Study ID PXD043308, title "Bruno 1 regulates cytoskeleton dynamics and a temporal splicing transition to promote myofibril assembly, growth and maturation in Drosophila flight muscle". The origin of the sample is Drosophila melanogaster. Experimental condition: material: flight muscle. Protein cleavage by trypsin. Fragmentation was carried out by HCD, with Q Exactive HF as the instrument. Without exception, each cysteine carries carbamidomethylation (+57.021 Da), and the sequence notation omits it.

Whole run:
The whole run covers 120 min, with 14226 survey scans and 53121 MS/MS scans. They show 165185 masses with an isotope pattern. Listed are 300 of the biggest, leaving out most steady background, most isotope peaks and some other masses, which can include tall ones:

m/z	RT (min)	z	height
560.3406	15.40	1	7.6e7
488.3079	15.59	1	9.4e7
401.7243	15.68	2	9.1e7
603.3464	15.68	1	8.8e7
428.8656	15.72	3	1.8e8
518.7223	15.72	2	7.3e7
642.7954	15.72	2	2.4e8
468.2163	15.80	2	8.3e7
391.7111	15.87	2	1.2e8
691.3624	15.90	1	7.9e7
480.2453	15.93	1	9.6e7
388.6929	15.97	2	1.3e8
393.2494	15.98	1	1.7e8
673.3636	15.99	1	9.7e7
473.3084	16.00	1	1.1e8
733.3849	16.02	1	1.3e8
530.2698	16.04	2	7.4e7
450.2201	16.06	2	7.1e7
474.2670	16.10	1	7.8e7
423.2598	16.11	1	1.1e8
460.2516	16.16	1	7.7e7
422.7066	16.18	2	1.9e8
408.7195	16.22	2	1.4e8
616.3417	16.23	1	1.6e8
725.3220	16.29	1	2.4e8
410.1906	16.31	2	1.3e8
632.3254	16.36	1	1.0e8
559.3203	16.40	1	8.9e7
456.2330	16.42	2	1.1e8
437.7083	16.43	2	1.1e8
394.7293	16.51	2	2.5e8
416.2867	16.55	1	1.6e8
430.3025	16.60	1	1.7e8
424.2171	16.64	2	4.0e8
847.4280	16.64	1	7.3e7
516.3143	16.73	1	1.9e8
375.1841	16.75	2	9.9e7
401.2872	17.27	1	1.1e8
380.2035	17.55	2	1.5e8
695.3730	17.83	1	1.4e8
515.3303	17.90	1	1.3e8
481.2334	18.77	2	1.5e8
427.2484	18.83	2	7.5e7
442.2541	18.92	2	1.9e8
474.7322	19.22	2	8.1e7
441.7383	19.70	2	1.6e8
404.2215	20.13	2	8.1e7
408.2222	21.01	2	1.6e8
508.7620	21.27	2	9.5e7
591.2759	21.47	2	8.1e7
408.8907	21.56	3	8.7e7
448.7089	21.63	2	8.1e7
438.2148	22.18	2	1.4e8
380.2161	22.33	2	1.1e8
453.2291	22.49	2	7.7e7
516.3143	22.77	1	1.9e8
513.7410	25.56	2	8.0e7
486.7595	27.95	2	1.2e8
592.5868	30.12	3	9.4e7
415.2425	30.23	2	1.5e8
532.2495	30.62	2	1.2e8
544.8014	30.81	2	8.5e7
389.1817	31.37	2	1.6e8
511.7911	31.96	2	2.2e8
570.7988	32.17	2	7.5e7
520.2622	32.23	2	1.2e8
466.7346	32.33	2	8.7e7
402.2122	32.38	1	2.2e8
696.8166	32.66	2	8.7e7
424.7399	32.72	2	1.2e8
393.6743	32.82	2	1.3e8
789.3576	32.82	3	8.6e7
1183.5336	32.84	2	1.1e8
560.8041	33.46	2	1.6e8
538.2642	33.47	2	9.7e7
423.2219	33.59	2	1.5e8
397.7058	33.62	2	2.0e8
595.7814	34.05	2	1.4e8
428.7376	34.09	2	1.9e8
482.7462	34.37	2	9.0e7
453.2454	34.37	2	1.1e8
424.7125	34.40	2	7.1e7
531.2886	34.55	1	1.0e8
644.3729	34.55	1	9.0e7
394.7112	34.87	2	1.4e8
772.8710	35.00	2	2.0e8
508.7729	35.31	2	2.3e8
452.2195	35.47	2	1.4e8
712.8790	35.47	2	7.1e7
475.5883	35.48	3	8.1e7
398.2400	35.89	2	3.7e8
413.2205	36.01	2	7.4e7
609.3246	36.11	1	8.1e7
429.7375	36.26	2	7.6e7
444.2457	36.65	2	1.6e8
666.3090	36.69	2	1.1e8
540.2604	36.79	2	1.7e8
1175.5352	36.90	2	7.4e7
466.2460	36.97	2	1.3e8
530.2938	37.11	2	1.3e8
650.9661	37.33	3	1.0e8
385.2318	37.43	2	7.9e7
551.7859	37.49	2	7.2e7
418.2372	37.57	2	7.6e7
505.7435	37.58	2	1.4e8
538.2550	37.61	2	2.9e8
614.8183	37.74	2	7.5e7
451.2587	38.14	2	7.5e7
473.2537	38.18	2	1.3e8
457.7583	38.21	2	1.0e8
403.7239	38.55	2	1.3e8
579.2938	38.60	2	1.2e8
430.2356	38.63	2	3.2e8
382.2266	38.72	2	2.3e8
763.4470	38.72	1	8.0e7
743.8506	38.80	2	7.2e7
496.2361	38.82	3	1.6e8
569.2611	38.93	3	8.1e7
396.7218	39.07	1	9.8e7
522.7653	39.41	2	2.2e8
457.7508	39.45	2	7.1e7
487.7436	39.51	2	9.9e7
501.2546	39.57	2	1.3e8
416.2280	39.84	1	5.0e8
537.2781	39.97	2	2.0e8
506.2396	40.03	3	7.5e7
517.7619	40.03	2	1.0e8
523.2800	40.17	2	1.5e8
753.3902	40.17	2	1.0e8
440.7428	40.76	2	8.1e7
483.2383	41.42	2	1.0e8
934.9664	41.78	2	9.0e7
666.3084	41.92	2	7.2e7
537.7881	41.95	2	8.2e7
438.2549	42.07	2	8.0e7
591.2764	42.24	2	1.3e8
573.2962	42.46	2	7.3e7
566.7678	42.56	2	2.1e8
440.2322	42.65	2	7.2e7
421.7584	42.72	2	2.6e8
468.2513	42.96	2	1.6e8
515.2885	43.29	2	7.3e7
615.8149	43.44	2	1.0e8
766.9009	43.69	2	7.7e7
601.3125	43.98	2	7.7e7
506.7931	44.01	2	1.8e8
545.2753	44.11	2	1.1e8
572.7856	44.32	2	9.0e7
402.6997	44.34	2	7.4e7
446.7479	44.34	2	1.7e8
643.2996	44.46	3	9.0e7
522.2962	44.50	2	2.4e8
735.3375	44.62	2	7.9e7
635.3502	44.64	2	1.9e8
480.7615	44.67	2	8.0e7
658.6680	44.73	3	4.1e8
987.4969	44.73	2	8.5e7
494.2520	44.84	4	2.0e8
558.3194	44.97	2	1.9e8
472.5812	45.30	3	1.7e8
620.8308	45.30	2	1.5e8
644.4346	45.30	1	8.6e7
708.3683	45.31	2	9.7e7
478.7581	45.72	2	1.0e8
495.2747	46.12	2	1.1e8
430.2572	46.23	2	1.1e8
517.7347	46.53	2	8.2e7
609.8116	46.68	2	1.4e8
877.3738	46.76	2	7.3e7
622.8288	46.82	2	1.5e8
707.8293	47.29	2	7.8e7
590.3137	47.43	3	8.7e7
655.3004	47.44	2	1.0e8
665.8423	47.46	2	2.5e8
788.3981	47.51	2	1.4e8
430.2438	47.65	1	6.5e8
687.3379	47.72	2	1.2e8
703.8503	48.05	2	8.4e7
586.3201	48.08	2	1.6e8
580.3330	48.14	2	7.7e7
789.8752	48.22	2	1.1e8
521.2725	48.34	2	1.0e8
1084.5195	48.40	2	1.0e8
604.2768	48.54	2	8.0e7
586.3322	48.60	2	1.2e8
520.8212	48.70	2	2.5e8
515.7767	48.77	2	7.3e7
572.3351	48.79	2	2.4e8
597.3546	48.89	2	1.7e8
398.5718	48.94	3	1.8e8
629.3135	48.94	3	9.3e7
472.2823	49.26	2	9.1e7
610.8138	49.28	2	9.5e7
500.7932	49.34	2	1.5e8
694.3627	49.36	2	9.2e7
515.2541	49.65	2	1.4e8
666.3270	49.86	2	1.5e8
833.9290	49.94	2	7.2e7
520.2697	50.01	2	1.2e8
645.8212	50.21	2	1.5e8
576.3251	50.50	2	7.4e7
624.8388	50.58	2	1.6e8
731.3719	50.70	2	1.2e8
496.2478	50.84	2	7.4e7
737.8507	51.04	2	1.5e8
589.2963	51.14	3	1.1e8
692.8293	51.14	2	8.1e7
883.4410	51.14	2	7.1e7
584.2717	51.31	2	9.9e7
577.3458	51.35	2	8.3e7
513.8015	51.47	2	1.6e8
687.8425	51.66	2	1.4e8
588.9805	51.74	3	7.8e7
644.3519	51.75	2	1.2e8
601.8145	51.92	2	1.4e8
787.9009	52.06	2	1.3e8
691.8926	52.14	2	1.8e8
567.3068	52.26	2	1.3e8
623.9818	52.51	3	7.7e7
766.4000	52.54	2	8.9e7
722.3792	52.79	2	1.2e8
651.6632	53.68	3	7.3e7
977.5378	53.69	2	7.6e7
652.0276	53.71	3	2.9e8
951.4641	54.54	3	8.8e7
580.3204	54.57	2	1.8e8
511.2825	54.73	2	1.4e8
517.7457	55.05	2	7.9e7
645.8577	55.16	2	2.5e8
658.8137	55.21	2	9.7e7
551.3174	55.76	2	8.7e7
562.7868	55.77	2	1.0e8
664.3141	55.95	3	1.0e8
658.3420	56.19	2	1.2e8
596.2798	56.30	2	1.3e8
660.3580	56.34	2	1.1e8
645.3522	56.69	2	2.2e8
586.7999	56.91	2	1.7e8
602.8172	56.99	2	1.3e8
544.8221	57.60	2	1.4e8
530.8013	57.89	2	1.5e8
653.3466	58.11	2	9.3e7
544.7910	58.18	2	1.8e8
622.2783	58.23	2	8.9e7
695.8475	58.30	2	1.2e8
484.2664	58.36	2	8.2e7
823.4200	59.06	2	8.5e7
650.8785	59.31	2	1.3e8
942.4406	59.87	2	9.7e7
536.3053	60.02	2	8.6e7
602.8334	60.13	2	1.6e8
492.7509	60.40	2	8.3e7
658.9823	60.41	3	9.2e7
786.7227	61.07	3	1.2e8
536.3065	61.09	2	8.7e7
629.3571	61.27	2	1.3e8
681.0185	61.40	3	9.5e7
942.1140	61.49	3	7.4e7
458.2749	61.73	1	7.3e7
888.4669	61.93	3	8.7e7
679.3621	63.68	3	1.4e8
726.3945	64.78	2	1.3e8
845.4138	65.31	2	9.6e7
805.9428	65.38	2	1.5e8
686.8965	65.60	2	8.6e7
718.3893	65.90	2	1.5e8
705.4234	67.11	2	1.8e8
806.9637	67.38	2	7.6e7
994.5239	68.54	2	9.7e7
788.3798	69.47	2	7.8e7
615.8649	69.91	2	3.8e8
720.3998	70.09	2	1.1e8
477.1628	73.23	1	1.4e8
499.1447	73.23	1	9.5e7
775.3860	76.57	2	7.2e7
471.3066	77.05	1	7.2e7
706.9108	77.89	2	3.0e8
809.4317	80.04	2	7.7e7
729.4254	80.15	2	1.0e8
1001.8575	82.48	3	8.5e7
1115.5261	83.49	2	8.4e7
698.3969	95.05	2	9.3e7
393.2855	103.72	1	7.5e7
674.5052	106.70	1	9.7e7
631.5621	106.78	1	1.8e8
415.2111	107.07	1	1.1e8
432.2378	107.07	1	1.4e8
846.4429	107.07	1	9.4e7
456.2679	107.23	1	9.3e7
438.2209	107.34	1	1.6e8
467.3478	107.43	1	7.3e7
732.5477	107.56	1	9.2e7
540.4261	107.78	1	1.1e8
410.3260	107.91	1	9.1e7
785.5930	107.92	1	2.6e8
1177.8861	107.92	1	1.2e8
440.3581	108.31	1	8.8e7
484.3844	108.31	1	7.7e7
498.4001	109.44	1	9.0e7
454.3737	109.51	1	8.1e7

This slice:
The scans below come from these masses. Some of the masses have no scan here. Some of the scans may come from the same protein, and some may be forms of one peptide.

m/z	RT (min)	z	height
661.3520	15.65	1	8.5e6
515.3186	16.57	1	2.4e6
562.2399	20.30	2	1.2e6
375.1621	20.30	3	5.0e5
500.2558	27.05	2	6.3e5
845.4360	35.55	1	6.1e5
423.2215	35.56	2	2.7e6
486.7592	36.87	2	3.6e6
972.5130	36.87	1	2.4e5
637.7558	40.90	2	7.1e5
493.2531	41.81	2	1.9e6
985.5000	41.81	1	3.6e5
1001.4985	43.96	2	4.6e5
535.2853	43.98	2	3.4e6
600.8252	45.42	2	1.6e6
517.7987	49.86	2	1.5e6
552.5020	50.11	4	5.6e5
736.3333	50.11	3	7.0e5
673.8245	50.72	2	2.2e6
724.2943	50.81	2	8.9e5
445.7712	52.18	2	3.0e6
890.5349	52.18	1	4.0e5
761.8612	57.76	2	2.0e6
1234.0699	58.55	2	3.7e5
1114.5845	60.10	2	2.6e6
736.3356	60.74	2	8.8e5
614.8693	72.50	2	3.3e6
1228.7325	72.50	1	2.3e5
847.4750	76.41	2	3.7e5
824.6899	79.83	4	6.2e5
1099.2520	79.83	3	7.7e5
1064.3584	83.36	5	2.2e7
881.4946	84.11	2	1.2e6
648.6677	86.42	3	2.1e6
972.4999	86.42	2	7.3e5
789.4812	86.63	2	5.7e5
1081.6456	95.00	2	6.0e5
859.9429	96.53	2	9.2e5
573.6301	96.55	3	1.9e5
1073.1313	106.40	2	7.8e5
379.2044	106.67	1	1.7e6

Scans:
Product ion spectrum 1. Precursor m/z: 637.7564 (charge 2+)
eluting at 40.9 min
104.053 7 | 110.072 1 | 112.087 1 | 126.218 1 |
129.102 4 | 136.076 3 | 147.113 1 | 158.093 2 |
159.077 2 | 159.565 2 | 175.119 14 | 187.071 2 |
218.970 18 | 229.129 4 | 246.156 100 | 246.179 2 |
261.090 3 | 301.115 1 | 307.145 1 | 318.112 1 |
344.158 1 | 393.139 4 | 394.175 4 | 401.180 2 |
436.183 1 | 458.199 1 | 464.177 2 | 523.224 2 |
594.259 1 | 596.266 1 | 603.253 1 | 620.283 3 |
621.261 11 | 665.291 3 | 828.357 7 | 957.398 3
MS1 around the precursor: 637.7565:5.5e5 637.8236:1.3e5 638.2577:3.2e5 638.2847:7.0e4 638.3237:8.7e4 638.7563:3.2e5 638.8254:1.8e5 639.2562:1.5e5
First choice: DAMEYAAESCK
Certainty: confident
Competing matches: none close
Protein: Clathrin heavy chain (Chc, P29742)
Peak assignments: 104.053 (imm(M)), 828.357 (y7), 394.175 (y3), 129.102 (y1-H2O), 136.076 (imm(Y)), 957.398 (y8), 665.291 (y6), 159.077 (a2), 187.071 (b2), 523.224 (y4), 594.259 (y5), 318.112 (b3), 147.113 (y1), 307.145 (y2)

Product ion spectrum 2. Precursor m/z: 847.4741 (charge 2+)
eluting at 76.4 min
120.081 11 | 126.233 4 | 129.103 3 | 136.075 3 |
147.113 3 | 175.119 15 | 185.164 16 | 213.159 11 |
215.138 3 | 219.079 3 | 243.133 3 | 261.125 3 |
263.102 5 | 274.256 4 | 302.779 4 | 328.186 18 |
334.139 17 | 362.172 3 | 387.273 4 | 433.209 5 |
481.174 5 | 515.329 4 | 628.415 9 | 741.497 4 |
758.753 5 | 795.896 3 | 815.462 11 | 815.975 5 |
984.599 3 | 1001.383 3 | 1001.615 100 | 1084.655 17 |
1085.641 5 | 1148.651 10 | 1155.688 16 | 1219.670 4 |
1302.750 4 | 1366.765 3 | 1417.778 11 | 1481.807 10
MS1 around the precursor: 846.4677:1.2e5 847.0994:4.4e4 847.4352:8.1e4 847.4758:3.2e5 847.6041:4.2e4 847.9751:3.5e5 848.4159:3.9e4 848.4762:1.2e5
First choice: IVDFAM[+15.9949]PYLIQVLR
Certainty: confident
Competing matches: none close
Protein: Clathrin heavy chain (Chc, P29742)
Peak assignments: 1001.615 (y8), 328.186 (b3), 1084.655 (y9-CH4SO), 334.139 (DFA internal), 185.164 (a2), 1155.688 (y10-CH4SO), 175.119 (y1), 120.081 (imm(F)), 1417.778 (y12-CH4SO), 213.159 (b2), 1148.651 (y9), 1481.807 (y12), 628.415 (y5), 263.102 (DF internal), 433.209 (VDFA internal), 481.174 (DFAM[+15.9949] internal), 515.329 (y4), 1219.670 (y10), 741.497 (y6), 387.273 (y3), 1302.750 (y11-CH4SO), 136.075 (imm(Y)), 1366.765 (y11), 362.172 (VDF internal), 261.125 (PY internal), 984.599 (y8-NH3), 219.079 (AM[+15.9949] internal)

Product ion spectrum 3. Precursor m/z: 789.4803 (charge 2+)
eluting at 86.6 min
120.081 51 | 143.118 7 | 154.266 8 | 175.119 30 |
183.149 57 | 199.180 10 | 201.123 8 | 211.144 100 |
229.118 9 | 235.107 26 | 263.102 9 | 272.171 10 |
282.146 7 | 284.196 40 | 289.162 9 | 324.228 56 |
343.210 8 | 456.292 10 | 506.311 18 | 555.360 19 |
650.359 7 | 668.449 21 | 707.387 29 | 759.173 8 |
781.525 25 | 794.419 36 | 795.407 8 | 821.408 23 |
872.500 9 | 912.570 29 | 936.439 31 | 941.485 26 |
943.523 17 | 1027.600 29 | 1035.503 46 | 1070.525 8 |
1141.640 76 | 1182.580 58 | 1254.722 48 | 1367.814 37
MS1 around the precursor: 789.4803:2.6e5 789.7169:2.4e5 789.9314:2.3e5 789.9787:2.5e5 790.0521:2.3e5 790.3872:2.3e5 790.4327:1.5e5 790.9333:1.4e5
First choice: PLLLNDMLLVLAPR
Certainty: confident
Competing matches: none close
Protein: Clathrin heavy chain (Chc, P29742)
Peak assignments: 211.144 (b2), 1141.640 (y10), 183.149 (a2), 324.228 (b3), 1254.722 (y11), 284.196 (VLA internal), 1367.814 (y12), 175.119 (y1), 1027.600 (y9), 912.570 (y8), 781.525 (y7), 668.449 (y6), 555.360 (y5), 456.292 (y4), 272.171 (y2), 343.210 (y3)

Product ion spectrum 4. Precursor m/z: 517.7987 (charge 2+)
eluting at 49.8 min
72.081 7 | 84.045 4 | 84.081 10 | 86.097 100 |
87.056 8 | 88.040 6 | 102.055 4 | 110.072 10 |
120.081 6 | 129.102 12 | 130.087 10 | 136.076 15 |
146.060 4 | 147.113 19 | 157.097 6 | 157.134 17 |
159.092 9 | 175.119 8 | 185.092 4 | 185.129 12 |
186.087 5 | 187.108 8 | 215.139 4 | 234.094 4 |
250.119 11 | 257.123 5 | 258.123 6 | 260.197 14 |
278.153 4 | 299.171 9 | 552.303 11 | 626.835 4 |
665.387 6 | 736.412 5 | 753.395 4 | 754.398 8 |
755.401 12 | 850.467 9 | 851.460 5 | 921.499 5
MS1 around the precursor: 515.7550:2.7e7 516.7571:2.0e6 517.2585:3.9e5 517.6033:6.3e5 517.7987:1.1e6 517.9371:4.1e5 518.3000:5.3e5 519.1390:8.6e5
First choice: IANAIYELK
Certainty: confident
Competing matches: none close
Protein: LD34157p (Dmel\CG10184, Q9VCK6)
Peak assignments: 86.097 (imm(L/I)), 147.113 (y1), 157.134 (a2), 136.076 (imm(Y)), 260.197 (y2), 129.102 (y1-H2O), 185.129 (b2), 552.303 (y4), 84.081 (imm(K-NH3)), 130.087 (y1-NH3), 299.171 (b3), 850.467 (y7), 87.056 (imm(N)), 665.387 (y5), 921.499 (y8), 257.123 (ANA internal), 186.087 (AN internal), 102.055 (imm(E)), 84.045 (imm(E-H2O))

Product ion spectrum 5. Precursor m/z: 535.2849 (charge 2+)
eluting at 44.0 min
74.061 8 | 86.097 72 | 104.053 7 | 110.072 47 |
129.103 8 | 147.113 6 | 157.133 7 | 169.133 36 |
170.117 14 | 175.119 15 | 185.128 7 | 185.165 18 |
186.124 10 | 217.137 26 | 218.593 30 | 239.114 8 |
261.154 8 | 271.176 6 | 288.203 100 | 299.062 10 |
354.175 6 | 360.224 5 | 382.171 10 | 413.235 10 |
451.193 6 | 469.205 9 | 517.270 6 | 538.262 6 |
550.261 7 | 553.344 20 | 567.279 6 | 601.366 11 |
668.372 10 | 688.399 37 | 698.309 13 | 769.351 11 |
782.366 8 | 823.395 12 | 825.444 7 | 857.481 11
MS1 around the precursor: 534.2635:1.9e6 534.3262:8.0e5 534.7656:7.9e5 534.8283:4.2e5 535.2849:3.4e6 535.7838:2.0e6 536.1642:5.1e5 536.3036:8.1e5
First choice: [+42.0106]-TTHSVVDLR
Certainty: confident
Competing matches: none close
Protein: LD34157p (Dmel\CG10184, Q9VCK6)
Peak assignments: 288.203 (y2), 86.097 (imm(L/I)), 110.072 (imm(H)), 688.399 (y6), 175.119 (y1), 601.366 (y5), 382.171 (b3), 413.235 (y7++), 469.205 (b4), 74.061 (imm(T)), 239.114 (TH internal), 782.366 (b7), 550.261 (b5-H2O), 271.176 (y2-NH3), 451.193 (b4-H2O), 354.175 (a3)

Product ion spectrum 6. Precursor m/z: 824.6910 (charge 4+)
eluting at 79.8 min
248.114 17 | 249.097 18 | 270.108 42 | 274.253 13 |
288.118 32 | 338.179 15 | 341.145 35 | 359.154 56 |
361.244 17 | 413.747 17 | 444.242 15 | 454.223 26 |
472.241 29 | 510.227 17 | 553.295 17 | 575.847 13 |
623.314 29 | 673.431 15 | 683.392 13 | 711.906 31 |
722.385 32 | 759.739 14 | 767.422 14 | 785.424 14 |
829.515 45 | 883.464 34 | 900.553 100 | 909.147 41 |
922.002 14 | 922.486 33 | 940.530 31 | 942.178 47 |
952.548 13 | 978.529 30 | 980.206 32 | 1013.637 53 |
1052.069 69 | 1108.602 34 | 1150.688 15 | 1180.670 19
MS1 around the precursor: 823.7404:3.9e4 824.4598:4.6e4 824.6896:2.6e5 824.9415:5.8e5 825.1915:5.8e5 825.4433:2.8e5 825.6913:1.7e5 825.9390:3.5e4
First choice: GTEALVGDLSHIFLYEQGGASHLAGVQLATLK
Certainty: confident
Competing matches: none close
Protein: LD34157p (Dmel\CG10184, Q9VCK6)
Peak assignments: 900.553 (y9), 1052.069 (y20++), 359.154 (b4), 1013.637 (y10), 942.178 (y27+++), 829.515 (y8), 270.108 (b3-H2O), 909.147 (y26+++), 341.145 (b4-H2O), 1108.602 (y21++), 288.118 (b3), 711.906 (y15++), 978.529 (y19++), 472.241 (b5), 454.223 (b5-H2O), 361.244 (y3), 553.295 (b6-H2O), 1150.688 (y11), 444.242 (a5), 673.431 (y6), 767.422 (y16-NH3++), 922.002 (y18++), 683.392 (y14++), 575.847 (y11++)

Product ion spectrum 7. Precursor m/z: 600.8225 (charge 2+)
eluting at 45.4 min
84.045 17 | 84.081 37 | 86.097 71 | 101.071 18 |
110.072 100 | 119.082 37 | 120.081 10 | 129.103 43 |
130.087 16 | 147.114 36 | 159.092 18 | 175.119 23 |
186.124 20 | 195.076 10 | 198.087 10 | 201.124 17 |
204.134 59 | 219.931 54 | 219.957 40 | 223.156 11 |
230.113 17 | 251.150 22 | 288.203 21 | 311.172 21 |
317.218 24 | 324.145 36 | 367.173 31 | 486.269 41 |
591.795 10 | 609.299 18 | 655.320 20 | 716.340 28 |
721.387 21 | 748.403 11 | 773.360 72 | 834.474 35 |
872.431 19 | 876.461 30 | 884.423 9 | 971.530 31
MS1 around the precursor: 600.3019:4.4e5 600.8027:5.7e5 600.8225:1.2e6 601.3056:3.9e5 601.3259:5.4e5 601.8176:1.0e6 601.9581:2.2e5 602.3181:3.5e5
First choice: TQHLEFQIGK
Certainty: confident
Competing matches: none close
Protein: Small ribosomal subunit protein uS9m (mRpS9, Q8SXF0)
Peak assignments: 110.072 (imm(H)), 86.097 (imm(L/I)), 204.134 (y2), 129.103 (y1-H2O), 486.269 (y8++), 84.081 (imm(K-NH3)), 147.114 (y1), 834.474 (y7), 367.173 (b3), 971.530 (y8), 317.218 (y3), 251.150 (HL internal), 721.387 (y6), 186.124 (y2-H2O), 609.299 (b5), 101.071 (imm(Q)), 84.045 (imm(E-H2O)), 230.113 (b2), 130.087 (y1-NH3), 223.156 (HL-CO internal), 120.081 (imm(F)), 884.423 (b7)

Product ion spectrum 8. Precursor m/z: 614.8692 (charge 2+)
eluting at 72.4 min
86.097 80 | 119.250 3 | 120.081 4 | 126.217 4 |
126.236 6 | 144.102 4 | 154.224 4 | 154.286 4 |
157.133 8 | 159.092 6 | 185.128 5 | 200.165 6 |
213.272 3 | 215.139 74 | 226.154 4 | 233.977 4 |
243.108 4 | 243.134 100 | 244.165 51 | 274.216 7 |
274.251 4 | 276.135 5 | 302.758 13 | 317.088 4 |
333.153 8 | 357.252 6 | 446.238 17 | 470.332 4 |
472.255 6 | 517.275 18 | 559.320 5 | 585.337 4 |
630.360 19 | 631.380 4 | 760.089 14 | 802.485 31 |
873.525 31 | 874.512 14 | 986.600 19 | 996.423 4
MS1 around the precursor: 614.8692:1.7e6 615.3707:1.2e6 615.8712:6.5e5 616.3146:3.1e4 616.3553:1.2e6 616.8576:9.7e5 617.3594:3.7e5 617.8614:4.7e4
First choice: LEIAGFQLLPK
Certainty: confident
Competing matches: none close
Protein: Small ribosomal subunit protein uS9m (mRpS9, Q8SXF0)
Peak assignments: 243.134 (b2), 86.097 (imm(L/I)), 215.139 (a2), 244.165 (y2), 873.525 (y8), 802.485 (y7), 986.600 (y9), 446.238 (GFQL internal), 333.153 (GFQ internal), 157.133 (IA-CO internal), 357.252 (y3), 185.128 (IA internal), 276.135 (FQ internal), 120.081 (imm(F)), 226.154 (y2-H2O), 470.332 (y4)

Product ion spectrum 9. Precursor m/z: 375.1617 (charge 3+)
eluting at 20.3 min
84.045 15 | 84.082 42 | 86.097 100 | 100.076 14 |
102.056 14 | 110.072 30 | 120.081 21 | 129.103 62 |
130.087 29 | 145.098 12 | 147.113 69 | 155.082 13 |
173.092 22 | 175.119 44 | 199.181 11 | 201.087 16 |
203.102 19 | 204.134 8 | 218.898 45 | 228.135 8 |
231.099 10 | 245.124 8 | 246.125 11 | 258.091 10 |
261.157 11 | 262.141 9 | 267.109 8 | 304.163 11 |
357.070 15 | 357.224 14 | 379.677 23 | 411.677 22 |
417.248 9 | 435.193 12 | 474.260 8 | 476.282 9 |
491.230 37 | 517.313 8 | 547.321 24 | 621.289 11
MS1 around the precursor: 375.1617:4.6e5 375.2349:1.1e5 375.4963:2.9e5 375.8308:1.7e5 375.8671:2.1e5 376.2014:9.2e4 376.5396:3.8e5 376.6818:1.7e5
First choice: ATEHDEFM[+15.9949]K
Certainty: probable
Competing matches: none close
Protein: Small ribosomal subunit protein uS9m (mRpS9, Q8SXF0)
Peak assignments: 147.113 (y1), 129.103 (y1-H2O), 84.082 (imm(K-NH3)), 110.072 (imm(H)), 130.087 (y1-NH3), 379.677 (y6-CH4SO++), 173.092 (b2), 411.677 (y6++), 120.081 (imm(F)), 84.045 (imm(E-H2O)), 102.056 (imm(E)), 155.082 (b2-H2O), 145.098 (a2), 621.289 (y5-CH4SO)

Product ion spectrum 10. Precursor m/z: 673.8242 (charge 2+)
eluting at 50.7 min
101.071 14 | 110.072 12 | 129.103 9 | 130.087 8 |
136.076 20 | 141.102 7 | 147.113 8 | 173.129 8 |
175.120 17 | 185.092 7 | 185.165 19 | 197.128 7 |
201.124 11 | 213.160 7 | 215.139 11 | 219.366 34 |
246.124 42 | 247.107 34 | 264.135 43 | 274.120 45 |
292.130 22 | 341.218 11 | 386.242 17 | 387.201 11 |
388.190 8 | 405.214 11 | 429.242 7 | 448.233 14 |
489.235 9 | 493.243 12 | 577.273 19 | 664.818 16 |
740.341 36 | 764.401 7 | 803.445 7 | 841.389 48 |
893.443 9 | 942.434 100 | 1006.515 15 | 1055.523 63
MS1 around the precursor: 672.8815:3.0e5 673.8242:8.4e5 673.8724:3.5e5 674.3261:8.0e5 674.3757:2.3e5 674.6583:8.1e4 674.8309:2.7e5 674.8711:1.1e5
First choice: QYITTYECLR
Certainty: confident
Competing matches: none close
Protein: Small ribosomal subunit protein uS9m (mRpS9, Q8SXF0)
Peak assignments: 942.434 (y7), 1055.523 (y8), 841.389 (y6), 274.120 (b2-H2O), 264.135 (a2), 740.341 (y5), 292.130 (b2), 136.076 (imm(Y)), 577.273 (y4), 175.120 (y1), 664.818 (precursor-H2O++), 448.233 (y3), 101.071 (a1), 387.201 (b3-H2O), 405.214 (b3), 215.139 (IT internal), 489.235 (b4-NH3), 388.190 (b3-NH3), 197.128 (IT-H2O internal)
Probable second peptide in the scan: VIQLETAVGAAM[+15.9949]K, 2+, precursor 673.87. Ions: 147.113 (y1), 213.160 (b2), 341.218 (b3), 493.243 (y5), 764.401 (y8), 893.443 (y9)

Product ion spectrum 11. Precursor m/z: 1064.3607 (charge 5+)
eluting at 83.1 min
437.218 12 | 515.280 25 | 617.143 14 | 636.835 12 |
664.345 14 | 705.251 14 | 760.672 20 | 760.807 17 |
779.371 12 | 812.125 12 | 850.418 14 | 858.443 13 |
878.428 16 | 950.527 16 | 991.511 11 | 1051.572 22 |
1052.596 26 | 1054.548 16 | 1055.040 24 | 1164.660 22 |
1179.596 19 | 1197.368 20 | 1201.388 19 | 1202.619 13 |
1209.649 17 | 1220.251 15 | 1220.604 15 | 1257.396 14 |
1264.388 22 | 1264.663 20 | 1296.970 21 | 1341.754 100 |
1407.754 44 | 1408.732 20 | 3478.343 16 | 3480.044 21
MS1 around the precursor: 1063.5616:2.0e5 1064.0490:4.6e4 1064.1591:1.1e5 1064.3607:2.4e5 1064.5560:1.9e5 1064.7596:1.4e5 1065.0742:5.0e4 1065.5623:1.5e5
First choice: unidentified

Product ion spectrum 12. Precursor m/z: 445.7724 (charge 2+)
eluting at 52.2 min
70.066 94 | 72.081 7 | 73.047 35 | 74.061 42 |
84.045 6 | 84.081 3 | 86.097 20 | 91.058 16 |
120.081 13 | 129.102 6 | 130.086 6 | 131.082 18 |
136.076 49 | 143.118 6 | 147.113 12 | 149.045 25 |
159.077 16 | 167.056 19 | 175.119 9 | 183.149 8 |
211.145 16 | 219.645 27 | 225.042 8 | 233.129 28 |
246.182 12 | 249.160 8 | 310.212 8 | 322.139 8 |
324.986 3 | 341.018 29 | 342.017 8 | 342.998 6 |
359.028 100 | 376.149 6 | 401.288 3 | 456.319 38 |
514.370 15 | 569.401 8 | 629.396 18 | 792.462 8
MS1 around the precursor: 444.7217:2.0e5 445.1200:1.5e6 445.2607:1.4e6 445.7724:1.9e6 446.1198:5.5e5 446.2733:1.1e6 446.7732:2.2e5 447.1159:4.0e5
First choice: TGYLPLVK
Certainty: confident
Competing matches: none close
Protein: Clathrin heavy chain (Chc, P29742)
Peak assignments: 70.066 (imm(P)), 136.076 (imm(Y)), 74.061 (a1), 456.319 (y4), 86.097 (imm(L/I)), 131.082 (a2), 211.145 (LP internal), 159.077 (b2), 147.113 (y1), 246.182 (y2), 310.212 (PLV internal), 183.149 (LP-CO internal), 322.139 (b3), 569.401 (y5), 72.081 (imm(V)), 129.102 (y1-H2O), 130.086 (y1-NH3), 84.081 (imm(K-NH3))

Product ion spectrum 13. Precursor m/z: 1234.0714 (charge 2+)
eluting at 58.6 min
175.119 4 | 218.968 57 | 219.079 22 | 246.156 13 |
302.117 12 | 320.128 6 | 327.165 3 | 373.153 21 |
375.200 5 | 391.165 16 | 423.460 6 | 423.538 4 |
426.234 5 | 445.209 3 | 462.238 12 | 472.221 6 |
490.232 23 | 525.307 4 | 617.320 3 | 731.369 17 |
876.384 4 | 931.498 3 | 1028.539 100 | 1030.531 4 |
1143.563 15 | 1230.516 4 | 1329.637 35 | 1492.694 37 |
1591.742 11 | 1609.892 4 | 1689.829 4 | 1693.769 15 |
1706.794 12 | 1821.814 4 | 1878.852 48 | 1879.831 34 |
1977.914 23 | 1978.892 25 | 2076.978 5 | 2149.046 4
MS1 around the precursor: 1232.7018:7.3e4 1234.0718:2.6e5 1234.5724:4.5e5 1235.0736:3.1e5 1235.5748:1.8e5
First choice: M[+15.9949]ATAVVGDDVYGEDPTVNELEAR
Certainty: confident
Competing matches: none close
Protein: LD34157p (Dmel\CG10184, Q9VCK6)
Peak assignments: 1028.539 (y9), 1878.852 (y17), 1492.694 (y13), 1329.637 (y12), 490.232 (b5), 1977.914 (y18), 219.079 (b2), 373.153 (b4-H2O), 731.369 (y6), 391.165 (b4), 1143.563 (y10), 246.156 (y2), 462.238 (a5), 1706.794 (y15), 302.117 (b3-H2O), 1591.742 (y14), 320.128 (b3), 472.221 (b5-H2O), 426.234 (b5-CH4SO), 2076.978 (y19), 375.200 (y3), 1821.814 (y16), 175.119 (y1), 876.384 (b9), 525.307 (b6-CH4SO), 617.320 (y5), 327.165 (b4-CH4SO), 931.498 (y8)

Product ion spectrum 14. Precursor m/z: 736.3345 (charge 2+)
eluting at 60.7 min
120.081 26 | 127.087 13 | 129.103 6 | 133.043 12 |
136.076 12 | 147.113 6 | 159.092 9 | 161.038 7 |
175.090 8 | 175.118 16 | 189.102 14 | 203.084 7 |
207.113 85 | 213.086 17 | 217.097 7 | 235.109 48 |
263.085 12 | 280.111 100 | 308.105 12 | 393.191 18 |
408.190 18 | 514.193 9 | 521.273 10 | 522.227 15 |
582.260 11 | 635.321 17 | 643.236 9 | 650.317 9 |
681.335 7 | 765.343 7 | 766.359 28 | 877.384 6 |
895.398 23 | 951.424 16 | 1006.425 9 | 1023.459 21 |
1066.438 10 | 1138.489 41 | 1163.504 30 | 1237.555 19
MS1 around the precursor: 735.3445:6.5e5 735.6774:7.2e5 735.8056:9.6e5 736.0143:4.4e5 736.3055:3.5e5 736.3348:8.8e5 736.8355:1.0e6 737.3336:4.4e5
First choice: SFVDQEMIESMR
Certainty: confident
Competing matches: none close
Protein: Small ribosomal subunit protein uS9m (mRpS9, Q8SXF0)
Peak assignments: 207.113 (a2), 235.109 (b2), 1138.489 (y9), 766.359 (y6), 120.081 (imm(F)), 895.398 (y7), 1023.459 (y8), 1237.555 (y10), 393.191 (y3), 635.321 (y5), 175.118 (y1), 522.227 (y4), 1006.425 (y8-NH3), 217.097 (b2-H2O), 877.384 (y7-H2O)
Probable second peptide in the scan: CFPDWDEICTK, 2+, precursor 735.81. Ions: 147.113 (y1), 308.105 (b2), 408.190 (y3), 521.273 (y4), 650.317 (y5), 765.343 (y6), 951.424 (y7), 1163.504 (y9)

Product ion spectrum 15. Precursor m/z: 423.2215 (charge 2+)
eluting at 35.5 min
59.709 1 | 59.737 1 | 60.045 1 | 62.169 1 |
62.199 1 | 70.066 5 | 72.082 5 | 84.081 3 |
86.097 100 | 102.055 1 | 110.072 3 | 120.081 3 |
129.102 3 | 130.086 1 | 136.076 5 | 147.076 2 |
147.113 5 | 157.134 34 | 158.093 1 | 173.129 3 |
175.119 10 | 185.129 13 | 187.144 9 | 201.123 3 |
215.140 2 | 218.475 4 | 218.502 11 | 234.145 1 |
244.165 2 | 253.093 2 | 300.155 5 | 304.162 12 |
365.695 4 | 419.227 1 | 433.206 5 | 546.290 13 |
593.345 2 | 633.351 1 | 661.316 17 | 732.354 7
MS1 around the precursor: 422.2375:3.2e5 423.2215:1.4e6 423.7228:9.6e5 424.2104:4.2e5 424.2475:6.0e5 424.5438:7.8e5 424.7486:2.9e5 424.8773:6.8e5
First choice: LADLEER
Certainty: confident
Competing matches: none close
Protein: Small ribosomal subunit protein uS9m (mRpS9, Q8SXF0)
Peak assignments: 86.097 (imm(L/I)), 157.134 (a2), 661.316 (y5), 185.129 (b2), 546.290 (y4), 304.162 (y2), 175.119 (y1), 732.354 (y6), 300.155 (b3), 433.206 (y3), 102.055 (imm(E)), 158.093 (y1-NH3)

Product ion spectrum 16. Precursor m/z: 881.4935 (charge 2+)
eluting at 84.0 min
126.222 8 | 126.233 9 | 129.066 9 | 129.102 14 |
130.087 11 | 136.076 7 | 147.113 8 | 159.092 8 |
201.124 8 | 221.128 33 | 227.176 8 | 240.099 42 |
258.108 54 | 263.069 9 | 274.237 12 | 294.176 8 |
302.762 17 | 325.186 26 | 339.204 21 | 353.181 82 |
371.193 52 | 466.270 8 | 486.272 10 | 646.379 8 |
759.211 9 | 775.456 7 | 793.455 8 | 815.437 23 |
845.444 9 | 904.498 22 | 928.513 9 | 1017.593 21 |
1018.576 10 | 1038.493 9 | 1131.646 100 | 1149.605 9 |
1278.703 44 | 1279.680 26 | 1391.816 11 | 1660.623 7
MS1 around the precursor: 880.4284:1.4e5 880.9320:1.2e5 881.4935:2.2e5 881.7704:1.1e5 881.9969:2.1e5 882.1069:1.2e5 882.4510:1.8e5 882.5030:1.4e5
First choice: EQLLFPLQFSELLGK
Certainty: confident
Competing matches: none close
Protein: Small ribosomal subunit protein uS9m (mRpS9, Q8SXF0)
Peak assignments: 1131.646 (y10), 353.181 (b3-H2O), 258.108 (b2), 371.193 (b3), 1278.703 (y11), 240.099 (b2-H2O), 339.204 (PLQ internal), 129.102 (y1-H2O), 130.087 (y1-NH3), 1391.816 (y12), 486.272 (FPLQ internal), 646.379 (y6), 793.455 (y7), 147.113 (y1), 227.176 (LL internal), 466.270 (b4-H2O)

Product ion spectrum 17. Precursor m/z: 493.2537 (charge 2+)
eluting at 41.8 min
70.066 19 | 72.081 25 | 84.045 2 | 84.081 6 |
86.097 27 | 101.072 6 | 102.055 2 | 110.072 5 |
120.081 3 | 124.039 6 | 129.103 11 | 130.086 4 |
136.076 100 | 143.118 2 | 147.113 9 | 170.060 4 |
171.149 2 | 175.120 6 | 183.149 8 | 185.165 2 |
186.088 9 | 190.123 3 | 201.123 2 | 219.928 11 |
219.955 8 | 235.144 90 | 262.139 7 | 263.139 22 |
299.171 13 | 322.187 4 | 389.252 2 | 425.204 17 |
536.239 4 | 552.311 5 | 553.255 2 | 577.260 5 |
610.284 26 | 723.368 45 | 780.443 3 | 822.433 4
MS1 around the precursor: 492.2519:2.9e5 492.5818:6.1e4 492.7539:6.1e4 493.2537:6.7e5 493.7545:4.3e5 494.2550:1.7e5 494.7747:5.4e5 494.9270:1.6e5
First choice: YVIGQYDK
Certainty: confident
Competing matches: none close
Protein: LD34157p (Dmel\CG10184, Q9VCK6)
Peak assignments: 136.076 (imm(Y)), 235.144 (a2), 723.368 (y6), 86.097 (imm(L/I)), 610.284 (y5), 72.081 (imm(V)), 263.139 (b2), 425.204 (y3), 299.171 (IGQ internal), 129.103 (y1-H2O), 147.113 (y1), 186.088 (GQ internal), 262.139 (y2), 101.072 (imm(Q)), 84.081 (imm(K-NH3)), 822.433 (y7), 536.239 (y4-NH3), 130.086 (y1-NH3), 84.045 (imm(Q-NH3))

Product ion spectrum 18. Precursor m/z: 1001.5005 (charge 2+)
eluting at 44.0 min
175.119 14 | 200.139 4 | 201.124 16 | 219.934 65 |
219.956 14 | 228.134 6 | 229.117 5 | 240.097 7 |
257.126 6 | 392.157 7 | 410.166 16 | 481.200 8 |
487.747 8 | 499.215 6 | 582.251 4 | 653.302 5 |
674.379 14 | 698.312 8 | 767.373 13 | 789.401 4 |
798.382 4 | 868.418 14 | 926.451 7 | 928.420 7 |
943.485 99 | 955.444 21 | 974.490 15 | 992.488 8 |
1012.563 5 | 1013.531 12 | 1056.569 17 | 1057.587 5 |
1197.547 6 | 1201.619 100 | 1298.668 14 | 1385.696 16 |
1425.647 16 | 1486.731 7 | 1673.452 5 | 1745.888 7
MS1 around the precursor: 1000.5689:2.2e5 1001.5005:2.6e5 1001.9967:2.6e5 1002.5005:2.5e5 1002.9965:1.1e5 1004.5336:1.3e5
First choice: QQSTATSGGQLPGDSNNIVK
Certainty: probable
Competing matches: none close
Protein: Uncharacterized protein, isoform B (Dmel\CG15322, Q9W5X2)
Peak assignments: 943.485 (y9), 1056.569 (y10), 1385.696 (y14), 1298.668 (y13), 674.379 (y6), 992.488 (precursor-H2O++), 1486.731 (y15), 240.097 (b2-NH3), 1745.888 (y18), 926.451 (y9-NH3), 928.420 (b10-H2O), 257.126 (b2), 499.215 (b5-NH3), 789.401 (y7)

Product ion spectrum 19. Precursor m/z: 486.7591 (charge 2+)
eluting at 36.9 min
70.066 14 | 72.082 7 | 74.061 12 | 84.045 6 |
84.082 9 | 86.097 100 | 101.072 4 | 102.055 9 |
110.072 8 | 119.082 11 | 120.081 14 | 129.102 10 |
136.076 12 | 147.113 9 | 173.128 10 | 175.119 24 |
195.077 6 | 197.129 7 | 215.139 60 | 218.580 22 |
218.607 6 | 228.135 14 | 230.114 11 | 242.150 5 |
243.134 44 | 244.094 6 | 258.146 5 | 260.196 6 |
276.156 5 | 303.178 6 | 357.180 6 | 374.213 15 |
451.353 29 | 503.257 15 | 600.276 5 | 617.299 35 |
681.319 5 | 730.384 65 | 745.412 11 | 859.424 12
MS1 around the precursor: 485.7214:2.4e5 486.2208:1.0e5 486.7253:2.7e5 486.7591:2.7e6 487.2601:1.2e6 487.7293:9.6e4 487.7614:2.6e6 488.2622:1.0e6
First choice: LELNEAQR
Certainty: confident
Competing matches: none close
Protein: Clathrin heavy chain (Chc, P29742)
Peak assignments: 86.097 (imm(L/I)), 730.384 (y6), 215.139 (a2), 243.134 (b2), 617.299 (y5), 175.119 (y1), 374.213 (y3), 503.257 (y4), 228.135 (LN internal), 859.424 (y7), 102.055 (imm(E)), 84.045 (imm(E-H2O)), 357.180 (y6-NH3++), 303.178 (y2), 244.094 (NE internal), 600.276 (y5-NH3), 101.072 (imm(Q))

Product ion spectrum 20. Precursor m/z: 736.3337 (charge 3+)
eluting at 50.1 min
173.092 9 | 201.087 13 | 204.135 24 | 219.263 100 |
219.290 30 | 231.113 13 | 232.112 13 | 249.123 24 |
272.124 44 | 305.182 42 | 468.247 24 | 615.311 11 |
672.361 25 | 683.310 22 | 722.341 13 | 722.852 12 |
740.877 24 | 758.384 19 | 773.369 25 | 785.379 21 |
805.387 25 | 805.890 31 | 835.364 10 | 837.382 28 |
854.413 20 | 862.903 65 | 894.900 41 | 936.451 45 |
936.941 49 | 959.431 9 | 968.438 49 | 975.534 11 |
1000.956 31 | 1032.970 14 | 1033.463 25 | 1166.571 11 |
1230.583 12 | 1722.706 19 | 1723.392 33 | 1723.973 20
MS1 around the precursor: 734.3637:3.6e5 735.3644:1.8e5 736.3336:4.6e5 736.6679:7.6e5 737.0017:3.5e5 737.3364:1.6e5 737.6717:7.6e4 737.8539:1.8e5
First choice: AAEFDETGRPFHSM[+15.9949]FYTGK
Certainty: confident
Competing matches: none close
Protein: Small ribosomal subunit protein uS9m (mRpS9, Q8SXF0)
Peak assignments: 862.903 (y15-CH4SO++), 968.438 (y16++), 272.124 (b3), 305.182 (y3), 894.900 (y15++), 1000.956 (y17-CH4SO++), 805.890 (y14-CH4SO++ M+1), 837.382 (y14++), 805.387 (y14-CH4SO++), 1033.463 (y17++ M+1), 468.247 (y4), 204.135 (y2), 785.379 (y7-CH4SO), 1722.706 (b15-NH3), 1032.970 (y17++), 722.341 (y12++), 1230.583 (y10), 615.311 (y5), 959.431 (b9-H2O)

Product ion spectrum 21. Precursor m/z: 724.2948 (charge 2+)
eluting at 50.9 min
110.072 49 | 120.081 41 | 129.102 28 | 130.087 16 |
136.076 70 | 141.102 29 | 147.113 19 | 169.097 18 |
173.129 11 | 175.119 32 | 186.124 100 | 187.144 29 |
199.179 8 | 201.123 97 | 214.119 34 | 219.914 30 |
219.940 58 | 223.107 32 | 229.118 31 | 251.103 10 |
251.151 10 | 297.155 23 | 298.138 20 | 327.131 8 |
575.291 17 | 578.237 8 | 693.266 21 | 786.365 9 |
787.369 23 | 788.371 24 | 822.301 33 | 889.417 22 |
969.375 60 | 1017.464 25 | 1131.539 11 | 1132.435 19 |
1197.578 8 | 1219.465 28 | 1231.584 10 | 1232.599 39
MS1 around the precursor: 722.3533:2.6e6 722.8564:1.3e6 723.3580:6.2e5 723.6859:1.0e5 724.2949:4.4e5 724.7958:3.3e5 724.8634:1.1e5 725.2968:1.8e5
First choice: DISYFEDENCR
Certainty: confident
Competing matches: none close
Protein: Small ribosomal subunit protein uS9m (mRpS9, Q8SXF0)
Peak assignments: 201.123 (a2), 136.076 (imm(Y)), 969.375 (y7), 120.081 (imm(F)), 822.301 (y6), 175.119 (y1), 229.118 (b2), 1219.465 (y9), 693.266 (y5), 298.138 (b3-H2O), 1132.435 (y8), 578.237 (y4)

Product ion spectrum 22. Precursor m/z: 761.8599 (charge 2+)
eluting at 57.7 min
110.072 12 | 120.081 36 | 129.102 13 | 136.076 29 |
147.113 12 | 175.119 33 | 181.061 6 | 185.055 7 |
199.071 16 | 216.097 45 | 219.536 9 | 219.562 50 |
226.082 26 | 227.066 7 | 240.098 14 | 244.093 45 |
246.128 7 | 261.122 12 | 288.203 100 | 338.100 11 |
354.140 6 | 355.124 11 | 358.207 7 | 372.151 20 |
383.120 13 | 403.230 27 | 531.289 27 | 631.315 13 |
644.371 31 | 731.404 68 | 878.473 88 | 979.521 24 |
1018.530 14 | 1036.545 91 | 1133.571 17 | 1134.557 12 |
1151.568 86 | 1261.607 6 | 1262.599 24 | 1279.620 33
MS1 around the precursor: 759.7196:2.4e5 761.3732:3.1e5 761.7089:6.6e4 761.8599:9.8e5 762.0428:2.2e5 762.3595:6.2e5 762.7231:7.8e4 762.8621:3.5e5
First choice: NEQDGTFSLQDLR
Certainty: confident
Competing matches: none close
Protein: LD34157p (Dmel\CG10184, Q9VCK6)
Peak assignments: 288.203 (y2), 1036.545 (y9), 878.473 (y7), 1151.568 (y10), 731.404 (y6), 216.097 (a2), 244.093 (b2), 120.081 (imm(F)), 175.119 (y1), 1279.620 (y11), 644.371 (y5), 403.230 (y3), 531.289 (y4), 226.082 (b2-H2O), 1262.599 (y11-NH3), 979.521 (y8), 372.151 (b3), 1018.530 (y9-H2O), 631.315 (y11-H2O++), 355.124 (b3-NH3), 227.066 (b2-NH3), 354.140 (b3-H2O), 1261.607 (y11-H2O)

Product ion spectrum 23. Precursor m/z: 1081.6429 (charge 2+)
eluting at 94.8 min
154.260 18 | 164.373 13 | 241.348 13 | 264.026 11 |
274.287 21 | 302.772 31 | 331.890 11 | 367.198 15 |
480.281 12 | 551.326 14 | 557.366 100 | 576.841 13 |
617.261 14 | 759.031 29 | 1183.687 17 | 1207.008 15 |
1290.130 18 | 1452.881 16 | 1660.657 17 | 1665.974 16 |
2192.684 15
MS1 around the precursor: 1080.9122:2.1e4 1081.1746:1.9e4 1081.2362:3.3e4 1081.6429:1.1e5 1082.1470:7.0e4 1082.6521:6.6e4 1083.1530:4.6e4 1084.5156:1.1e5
First choice: QVGVLAAAGLVALDEVVPLLSK
Certainty: possible
Competing matches: none close
Protein: LD34157p (Dmel\CG10184, Q9VCK6), if the peptide is right
Peak assignments: 557.366 (y5), 1183.687 (y11), 1665.974 (y17), 1452.881 (y14), 367.198 (b4-NH3), 551.326 (b6-NH3), 480.281 (b5-NH3)

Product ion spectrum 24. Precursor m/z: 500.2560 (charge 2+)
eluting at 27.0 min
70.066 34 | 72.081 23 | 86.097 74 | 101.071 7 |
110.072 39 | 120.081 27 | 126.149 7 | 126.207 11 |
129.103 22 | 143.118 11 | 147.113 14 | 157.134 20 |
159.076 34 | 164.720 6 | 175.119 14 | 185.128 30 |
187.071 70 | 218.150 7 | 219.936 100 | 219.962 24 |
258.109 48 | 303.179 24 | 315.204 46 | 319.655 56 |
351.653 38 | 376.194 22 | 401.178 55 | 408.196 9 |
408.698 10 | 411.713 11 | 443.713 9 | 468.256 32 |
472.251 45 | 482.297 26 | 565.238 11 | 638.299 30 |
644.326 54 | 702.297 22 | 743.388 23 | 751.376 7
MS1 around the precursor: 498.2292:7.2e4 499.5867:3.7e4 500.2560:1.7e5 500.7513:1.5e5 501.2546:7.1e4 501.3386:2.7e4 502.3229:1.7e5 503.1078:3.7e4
First choice: IALHM[+15.9949]DGAR
Certainty: probable
Competing matches: none close
Protein: LD34157p (Dmel\CG10184, Q9VCK6)
Peak assignments: 86.097 (imm(L/I)), 319.655 (y6-CH4SO++), 401.178 (y4-NH3), 110.072 (imm(H)), 351.653 (y6++), 468.256 (precursor-CH4SO++), 638.299 (y6-CH4SO), 185.128 (b2), 303.179 (y3), 376.194 (y7-CH4SO++), 702.297 (y6), 157.134 (a2), 175.119 (y1), 565.238 (y5), 411.713 (y8-CH4SO++), 408.196 (y7++), 443.713 (y8++)

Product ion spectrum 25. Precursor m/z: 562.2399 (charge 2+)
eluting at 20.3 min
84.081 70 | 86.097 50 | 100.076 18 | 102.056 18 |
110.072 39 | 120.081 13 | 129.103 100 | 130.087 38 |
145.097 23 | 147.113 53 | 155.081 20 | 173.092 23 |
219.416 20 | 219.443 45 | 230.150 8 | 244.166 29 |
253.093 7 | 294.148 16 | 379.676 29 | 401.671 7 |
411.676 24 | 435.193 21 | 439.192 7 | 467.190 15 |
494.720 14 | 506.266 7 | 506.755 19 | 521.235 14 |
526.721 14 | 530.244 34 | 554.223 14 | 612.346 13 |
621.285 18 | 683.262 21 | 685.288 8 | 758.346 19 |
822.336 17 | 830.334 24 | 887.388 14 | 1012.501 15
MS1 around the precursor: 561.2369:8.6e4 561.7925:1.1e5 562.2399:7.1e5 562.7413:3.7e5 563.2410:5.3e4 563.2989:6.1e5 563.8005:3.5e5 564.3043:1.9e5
The same neutral mass as scan 9, in a different charge state and at about the same time. Recurring here: scan 9's b2, y1 and y6++.
First choice: ATEHDEFM[+15.9949]K
Certainty: confident
Competing matches: none close
Protein: Small ribosomal subunit protein uS9m (mRpS9, Q8SXF0)
Peak assignments: 129.103 (y1-H2O), 84.081 (imm(K-NH3)), 147.113 (y1), 110.072 (imm(H)), 130.087 (y1-NH3), 530.244 (precursor-CH4SO++), 379.676 (y6-CH4SO++), 411.676 (y6++), 830.334 (b7), 145.097 (a2), 173.092 (b2), 683.262 (b6), 155.081 (b2-H2O), 758.346 (y6-CH4SO), 102.056 (imm(E)), 621.285 (y5-CH4SO), 822.336 (y6), 294.148 (y2), 467.190 (y7-H2O++), 554.223 (b5), 887.388 (y7-CH4SO), 494.720 (y8-CH4SO++), 526.721 (y8++), 120.081 (imm(F)), 230.150 (y2-CH4SO), 685.288 (y5), 439.192 (b4)

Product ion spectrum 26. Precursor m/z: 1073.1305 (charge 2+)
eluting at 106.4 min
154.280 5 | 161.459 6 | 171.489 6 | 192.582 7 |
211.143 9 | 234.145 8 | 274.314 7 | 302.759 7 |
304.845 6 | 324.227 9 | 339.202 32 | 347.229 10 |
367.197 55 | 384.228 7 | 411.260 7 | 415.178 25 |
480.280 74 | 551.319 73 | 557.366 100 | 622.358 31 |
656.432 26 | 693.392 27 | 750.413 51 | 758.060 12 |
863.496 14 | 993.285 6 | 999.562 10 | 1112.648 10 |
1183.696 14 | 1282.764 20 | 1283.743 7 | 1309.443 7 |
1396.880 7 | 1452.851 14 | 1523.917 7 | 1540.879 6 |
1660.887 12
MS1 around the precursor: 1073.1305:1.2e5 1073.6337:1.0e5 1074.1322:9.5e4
First choice: [-17.0265]-QVGVLAAAGLVALDEVVPLLSK
Certainty: confident
Competing matches: none close
Protein: LD34157p (Dmel\CG10184, Q9VCK6)
Peak assignments: 557.366 (y5), 480.280 (b5), 551.319 (b6), 367.197 (b4), 750.413 (b9), 339.202 (a4), 622.358 (b7), 693.392 (b8), 656.432 (y6), 1282.764 (y12), 1183.696 (y11), 863.496 (b10), 1452.851 (y14), 999.562 (y9), 1112.648 (y10), 347.229 (y3), 324.227 (PLL internal), 211.143 (PL internal), 234.145 (y2), 411.260 (PLLS internal), 1523.917 (y15)

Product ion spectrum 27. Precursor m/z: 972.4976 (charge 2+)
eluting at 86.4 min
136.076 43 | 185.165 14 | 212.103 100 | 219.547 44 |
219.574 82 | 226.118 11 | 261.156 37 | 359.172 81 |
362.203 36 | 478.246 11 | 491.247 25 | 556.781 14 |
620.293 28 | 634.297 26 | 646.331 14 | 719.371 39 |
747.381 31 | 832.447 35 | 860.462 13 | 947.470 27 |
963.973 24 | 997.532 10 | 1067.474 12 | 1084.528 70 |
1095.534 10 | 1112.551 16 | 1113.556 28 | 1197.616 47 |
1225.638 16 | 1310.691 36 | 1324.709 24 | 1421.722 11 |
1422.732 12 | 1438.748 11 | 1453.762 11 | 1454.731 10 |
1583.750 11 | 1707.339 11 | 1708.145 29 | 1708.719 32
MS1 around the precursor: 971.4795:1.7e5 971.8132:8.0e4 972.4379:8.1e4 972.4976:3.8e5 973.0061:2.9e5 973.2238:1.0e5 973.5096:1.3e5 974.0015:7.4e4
First choice: PNFFQLLHDIVEETNK
Certainty: confident
Competing matches: none close
Protein: Small ribosomal subunit protein uS9m (mRpS9, Q8SXF0)
Peak assignments: 212.103 (b2), 359.172 (b3), 1084.528 (y9), 1197.616 (y10), 261.156 (y2), 362.203 (y3), 1310.691 (y11), 832.447 (y7), 747.381 (b6), 620.293 (y5), 947.470 (y8), 634.297 (b5), 491.247 (y4), 1324.709 (b11), 963.973 (precursor-NH3++), 1112.551 (b9), 1225.638 (b10), 556.781 (b9++), 860.462 (b7), 1422.732 (y12-NH3 M+1), 1421.722 (y12-NH3), 1453.762 (b12), 1438.748 (y12), 1095.534 (b9-NH3), 997.532 (b8)

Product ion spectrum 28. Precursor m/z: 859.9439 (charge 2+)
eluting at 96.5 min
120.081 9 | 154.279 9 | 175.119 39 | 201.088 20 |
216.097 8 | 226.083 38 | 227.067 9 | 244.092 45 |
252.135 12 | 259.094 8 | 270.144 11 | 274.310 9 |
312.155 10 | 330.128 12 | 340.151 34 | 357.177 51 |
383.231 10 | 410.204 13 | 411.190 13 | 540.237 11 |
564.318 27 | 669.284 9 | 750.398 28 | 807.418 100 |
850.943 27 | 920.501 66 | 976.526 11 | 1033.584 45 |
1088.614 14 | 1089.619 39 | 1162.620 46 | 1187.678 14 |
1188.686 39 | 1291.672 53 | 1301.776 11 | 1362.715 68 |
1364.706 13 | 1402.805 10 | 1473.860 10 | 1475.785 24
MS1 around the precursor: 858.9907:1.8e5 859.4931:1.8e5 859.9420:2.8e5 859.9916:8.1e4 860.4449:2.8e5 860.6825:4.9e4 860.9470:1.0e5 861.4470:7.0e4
First choice: QDIAEELLGWFLER
Certainty: confident
Competing matches: none close
Protein: Clathrin heavy chain (Chc, P29742)
Peak assignments: 807.418 (y6), 1362.715 (y11), 920.501 (y7), 1291.672 (y10), 357.177 (b3), 1162.620 (y9), 244.092 (b2), 1033.584 (y8), 175.119 (y1), 226.083 (b2-H2O), 340.151 (b3-NH3), 750.398 (y5), 564.318 (y4), 850.943 (precursor-H2O++), 1475.785 (y12), 201.088 (AE internal), 410.204 (b4-H2O), 411.190 (b4-NH3), 330.128 (AEE internal), 540.237 (b5-NH3), 227.067 (b2-NH3), 669.284 (b6-NH3), 120.081 (imm(F)), 259.094 (EE internal), 216.097 (a2)

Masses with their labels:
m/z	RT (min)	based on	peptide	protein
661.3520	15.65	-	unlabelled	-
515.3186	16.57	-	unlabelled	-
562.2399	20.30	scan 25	ATEHDEFM[+15.9949]K	mRpS9
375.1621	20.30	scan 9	ATEHDEFM[+15.9949]K	mRpS9
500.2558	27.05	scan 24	IALHM[+15.9949]DGAR	LD34157p (Q9VCK6)
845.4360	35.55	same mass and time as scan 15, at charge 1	LADLEER	mRpS9
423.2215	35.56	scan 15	LADLEER	mRpS9
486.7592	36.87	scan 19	LELNEAQR	Chc
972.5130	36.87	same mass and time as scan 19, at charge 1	LELNEAQR	Chc
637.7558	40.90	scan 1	DAMEYAAESCK	Chc
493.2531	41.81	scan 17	YVIGQYDK	LD34157p (Q9VCK6)
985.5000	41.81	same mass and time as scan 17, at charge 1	YVIGQYDK	LD34157p (Q9VCK6)
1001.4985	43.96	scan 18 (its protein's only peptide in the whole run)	QQSTATSGGQLPGDSNNIVK	Uncharacterized protein, isoform B (Q9W5X2) (rests on one peptide)
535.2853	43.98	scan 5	[+42.0106]-TTHSVVDLR	LD34157p (Q9VCK6)
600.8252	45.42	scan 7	TQHLEFQIGK	mRpS9
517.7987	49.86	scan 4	IANAIYELK	LD34157p (Q9VCK6)
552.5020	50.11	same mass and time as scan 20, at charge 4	AAEFDETGRPFHSM[+15.9949]FYTGK	mRpS9
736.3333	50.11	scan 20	AAEFDETGRPFHSM[+15.9949]FYTGK	mRpS9
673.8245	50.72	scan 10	QYITTYECLR	mRpS9
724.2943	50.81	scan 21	DISYFEDENCR	mRpS9
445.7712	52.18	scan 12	TGYLPLVK	Chc
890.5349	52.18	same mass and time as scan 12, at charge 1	TGYLPLVK	Chc
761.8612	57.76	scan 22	NEQDGTFSLQDLR	LD34157p (Q9VCK6)
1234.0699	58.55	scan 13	M[+15.9949]ATAVVGDDVYGEDPTVNELEAR	LD34157p (Q9VCK6)
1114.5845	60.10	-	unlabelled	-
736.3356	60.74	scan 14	SFVDQEMIESMR	mRpS9
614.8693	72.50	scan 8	LEIAGFQLLPK	mRpS9
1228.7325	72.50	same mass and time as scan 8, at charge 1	LEIAGFQLLPK	mRpS9
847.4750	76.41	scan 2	IVDFAM[+15.9949]PYLIQVLR	Chc
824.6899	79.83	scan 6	GTEALVGDLSHIFLYEQGGASHLAGVQLATLK	LD34157p (Q9VCK6)
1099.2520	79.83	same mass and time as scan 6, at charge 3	GTEALVGDLSHIFLYEQGGASHLAGVQLATLK	LD34157p (Q9VCK6)
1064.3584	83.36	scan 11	unlabelled	-
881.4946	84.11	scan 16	EQLLFPLQFSELLGK	mRpS9
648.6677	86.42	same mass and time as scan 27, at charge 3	PNFFQLLHDIVEETNK	mRpS9
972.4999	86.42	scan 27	PNFFQLLHDIVEETNK	mRpS9
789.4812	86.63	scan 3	PLLLNDMLLVLAPR	Chc
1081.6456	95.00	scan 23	QVGVLAAAGLVALDEVVPLLSK (uncertain)	LD34157p (Q9VCK6), if the peptide is right
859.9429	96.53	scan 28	QDIAEELLGWFLER	Chc
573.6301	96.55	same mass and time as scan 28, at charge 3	QDIAEELLGWFLER	Chc
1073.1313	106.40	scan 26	[-17.0265]-QVGVLAAAGLVALDEVVPLLSK	LD34157p (Q9VCK6)
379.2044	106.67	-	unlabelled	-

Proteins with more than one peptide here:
- Scans 1, 2, 3, 12, 19 and 28: 6 peptides of Clathrin heavy chain (Chc, P29742). These scans cover residues 1417-1430, 1443-1450, 1537-1561, 1592-1605 and 1614-1621 of its 1678 residues.
- Scans 4, 5, 6, 13, 17, 22, 24 and 26: 8 peptides of LD34157p (Dmel\CG10184, Q9VCK6). These scans cover residues 2-10, 25-47, 79-123, 177-185, 246-267, 275-283 and 371-378 of its 383 residues. Scan 23 may belong here too.
- Scans 7, 8, 9, 10, 14, 15, 16, 20, 21, 25 and 27: 10 peptides of Small ribosomal subunit protein uS9m (mRpS9, Q8SXF0). These scans cover residues 66-84, 136-177, 191-201, 267-276, 299-324 and 353-364 of its 395 residues.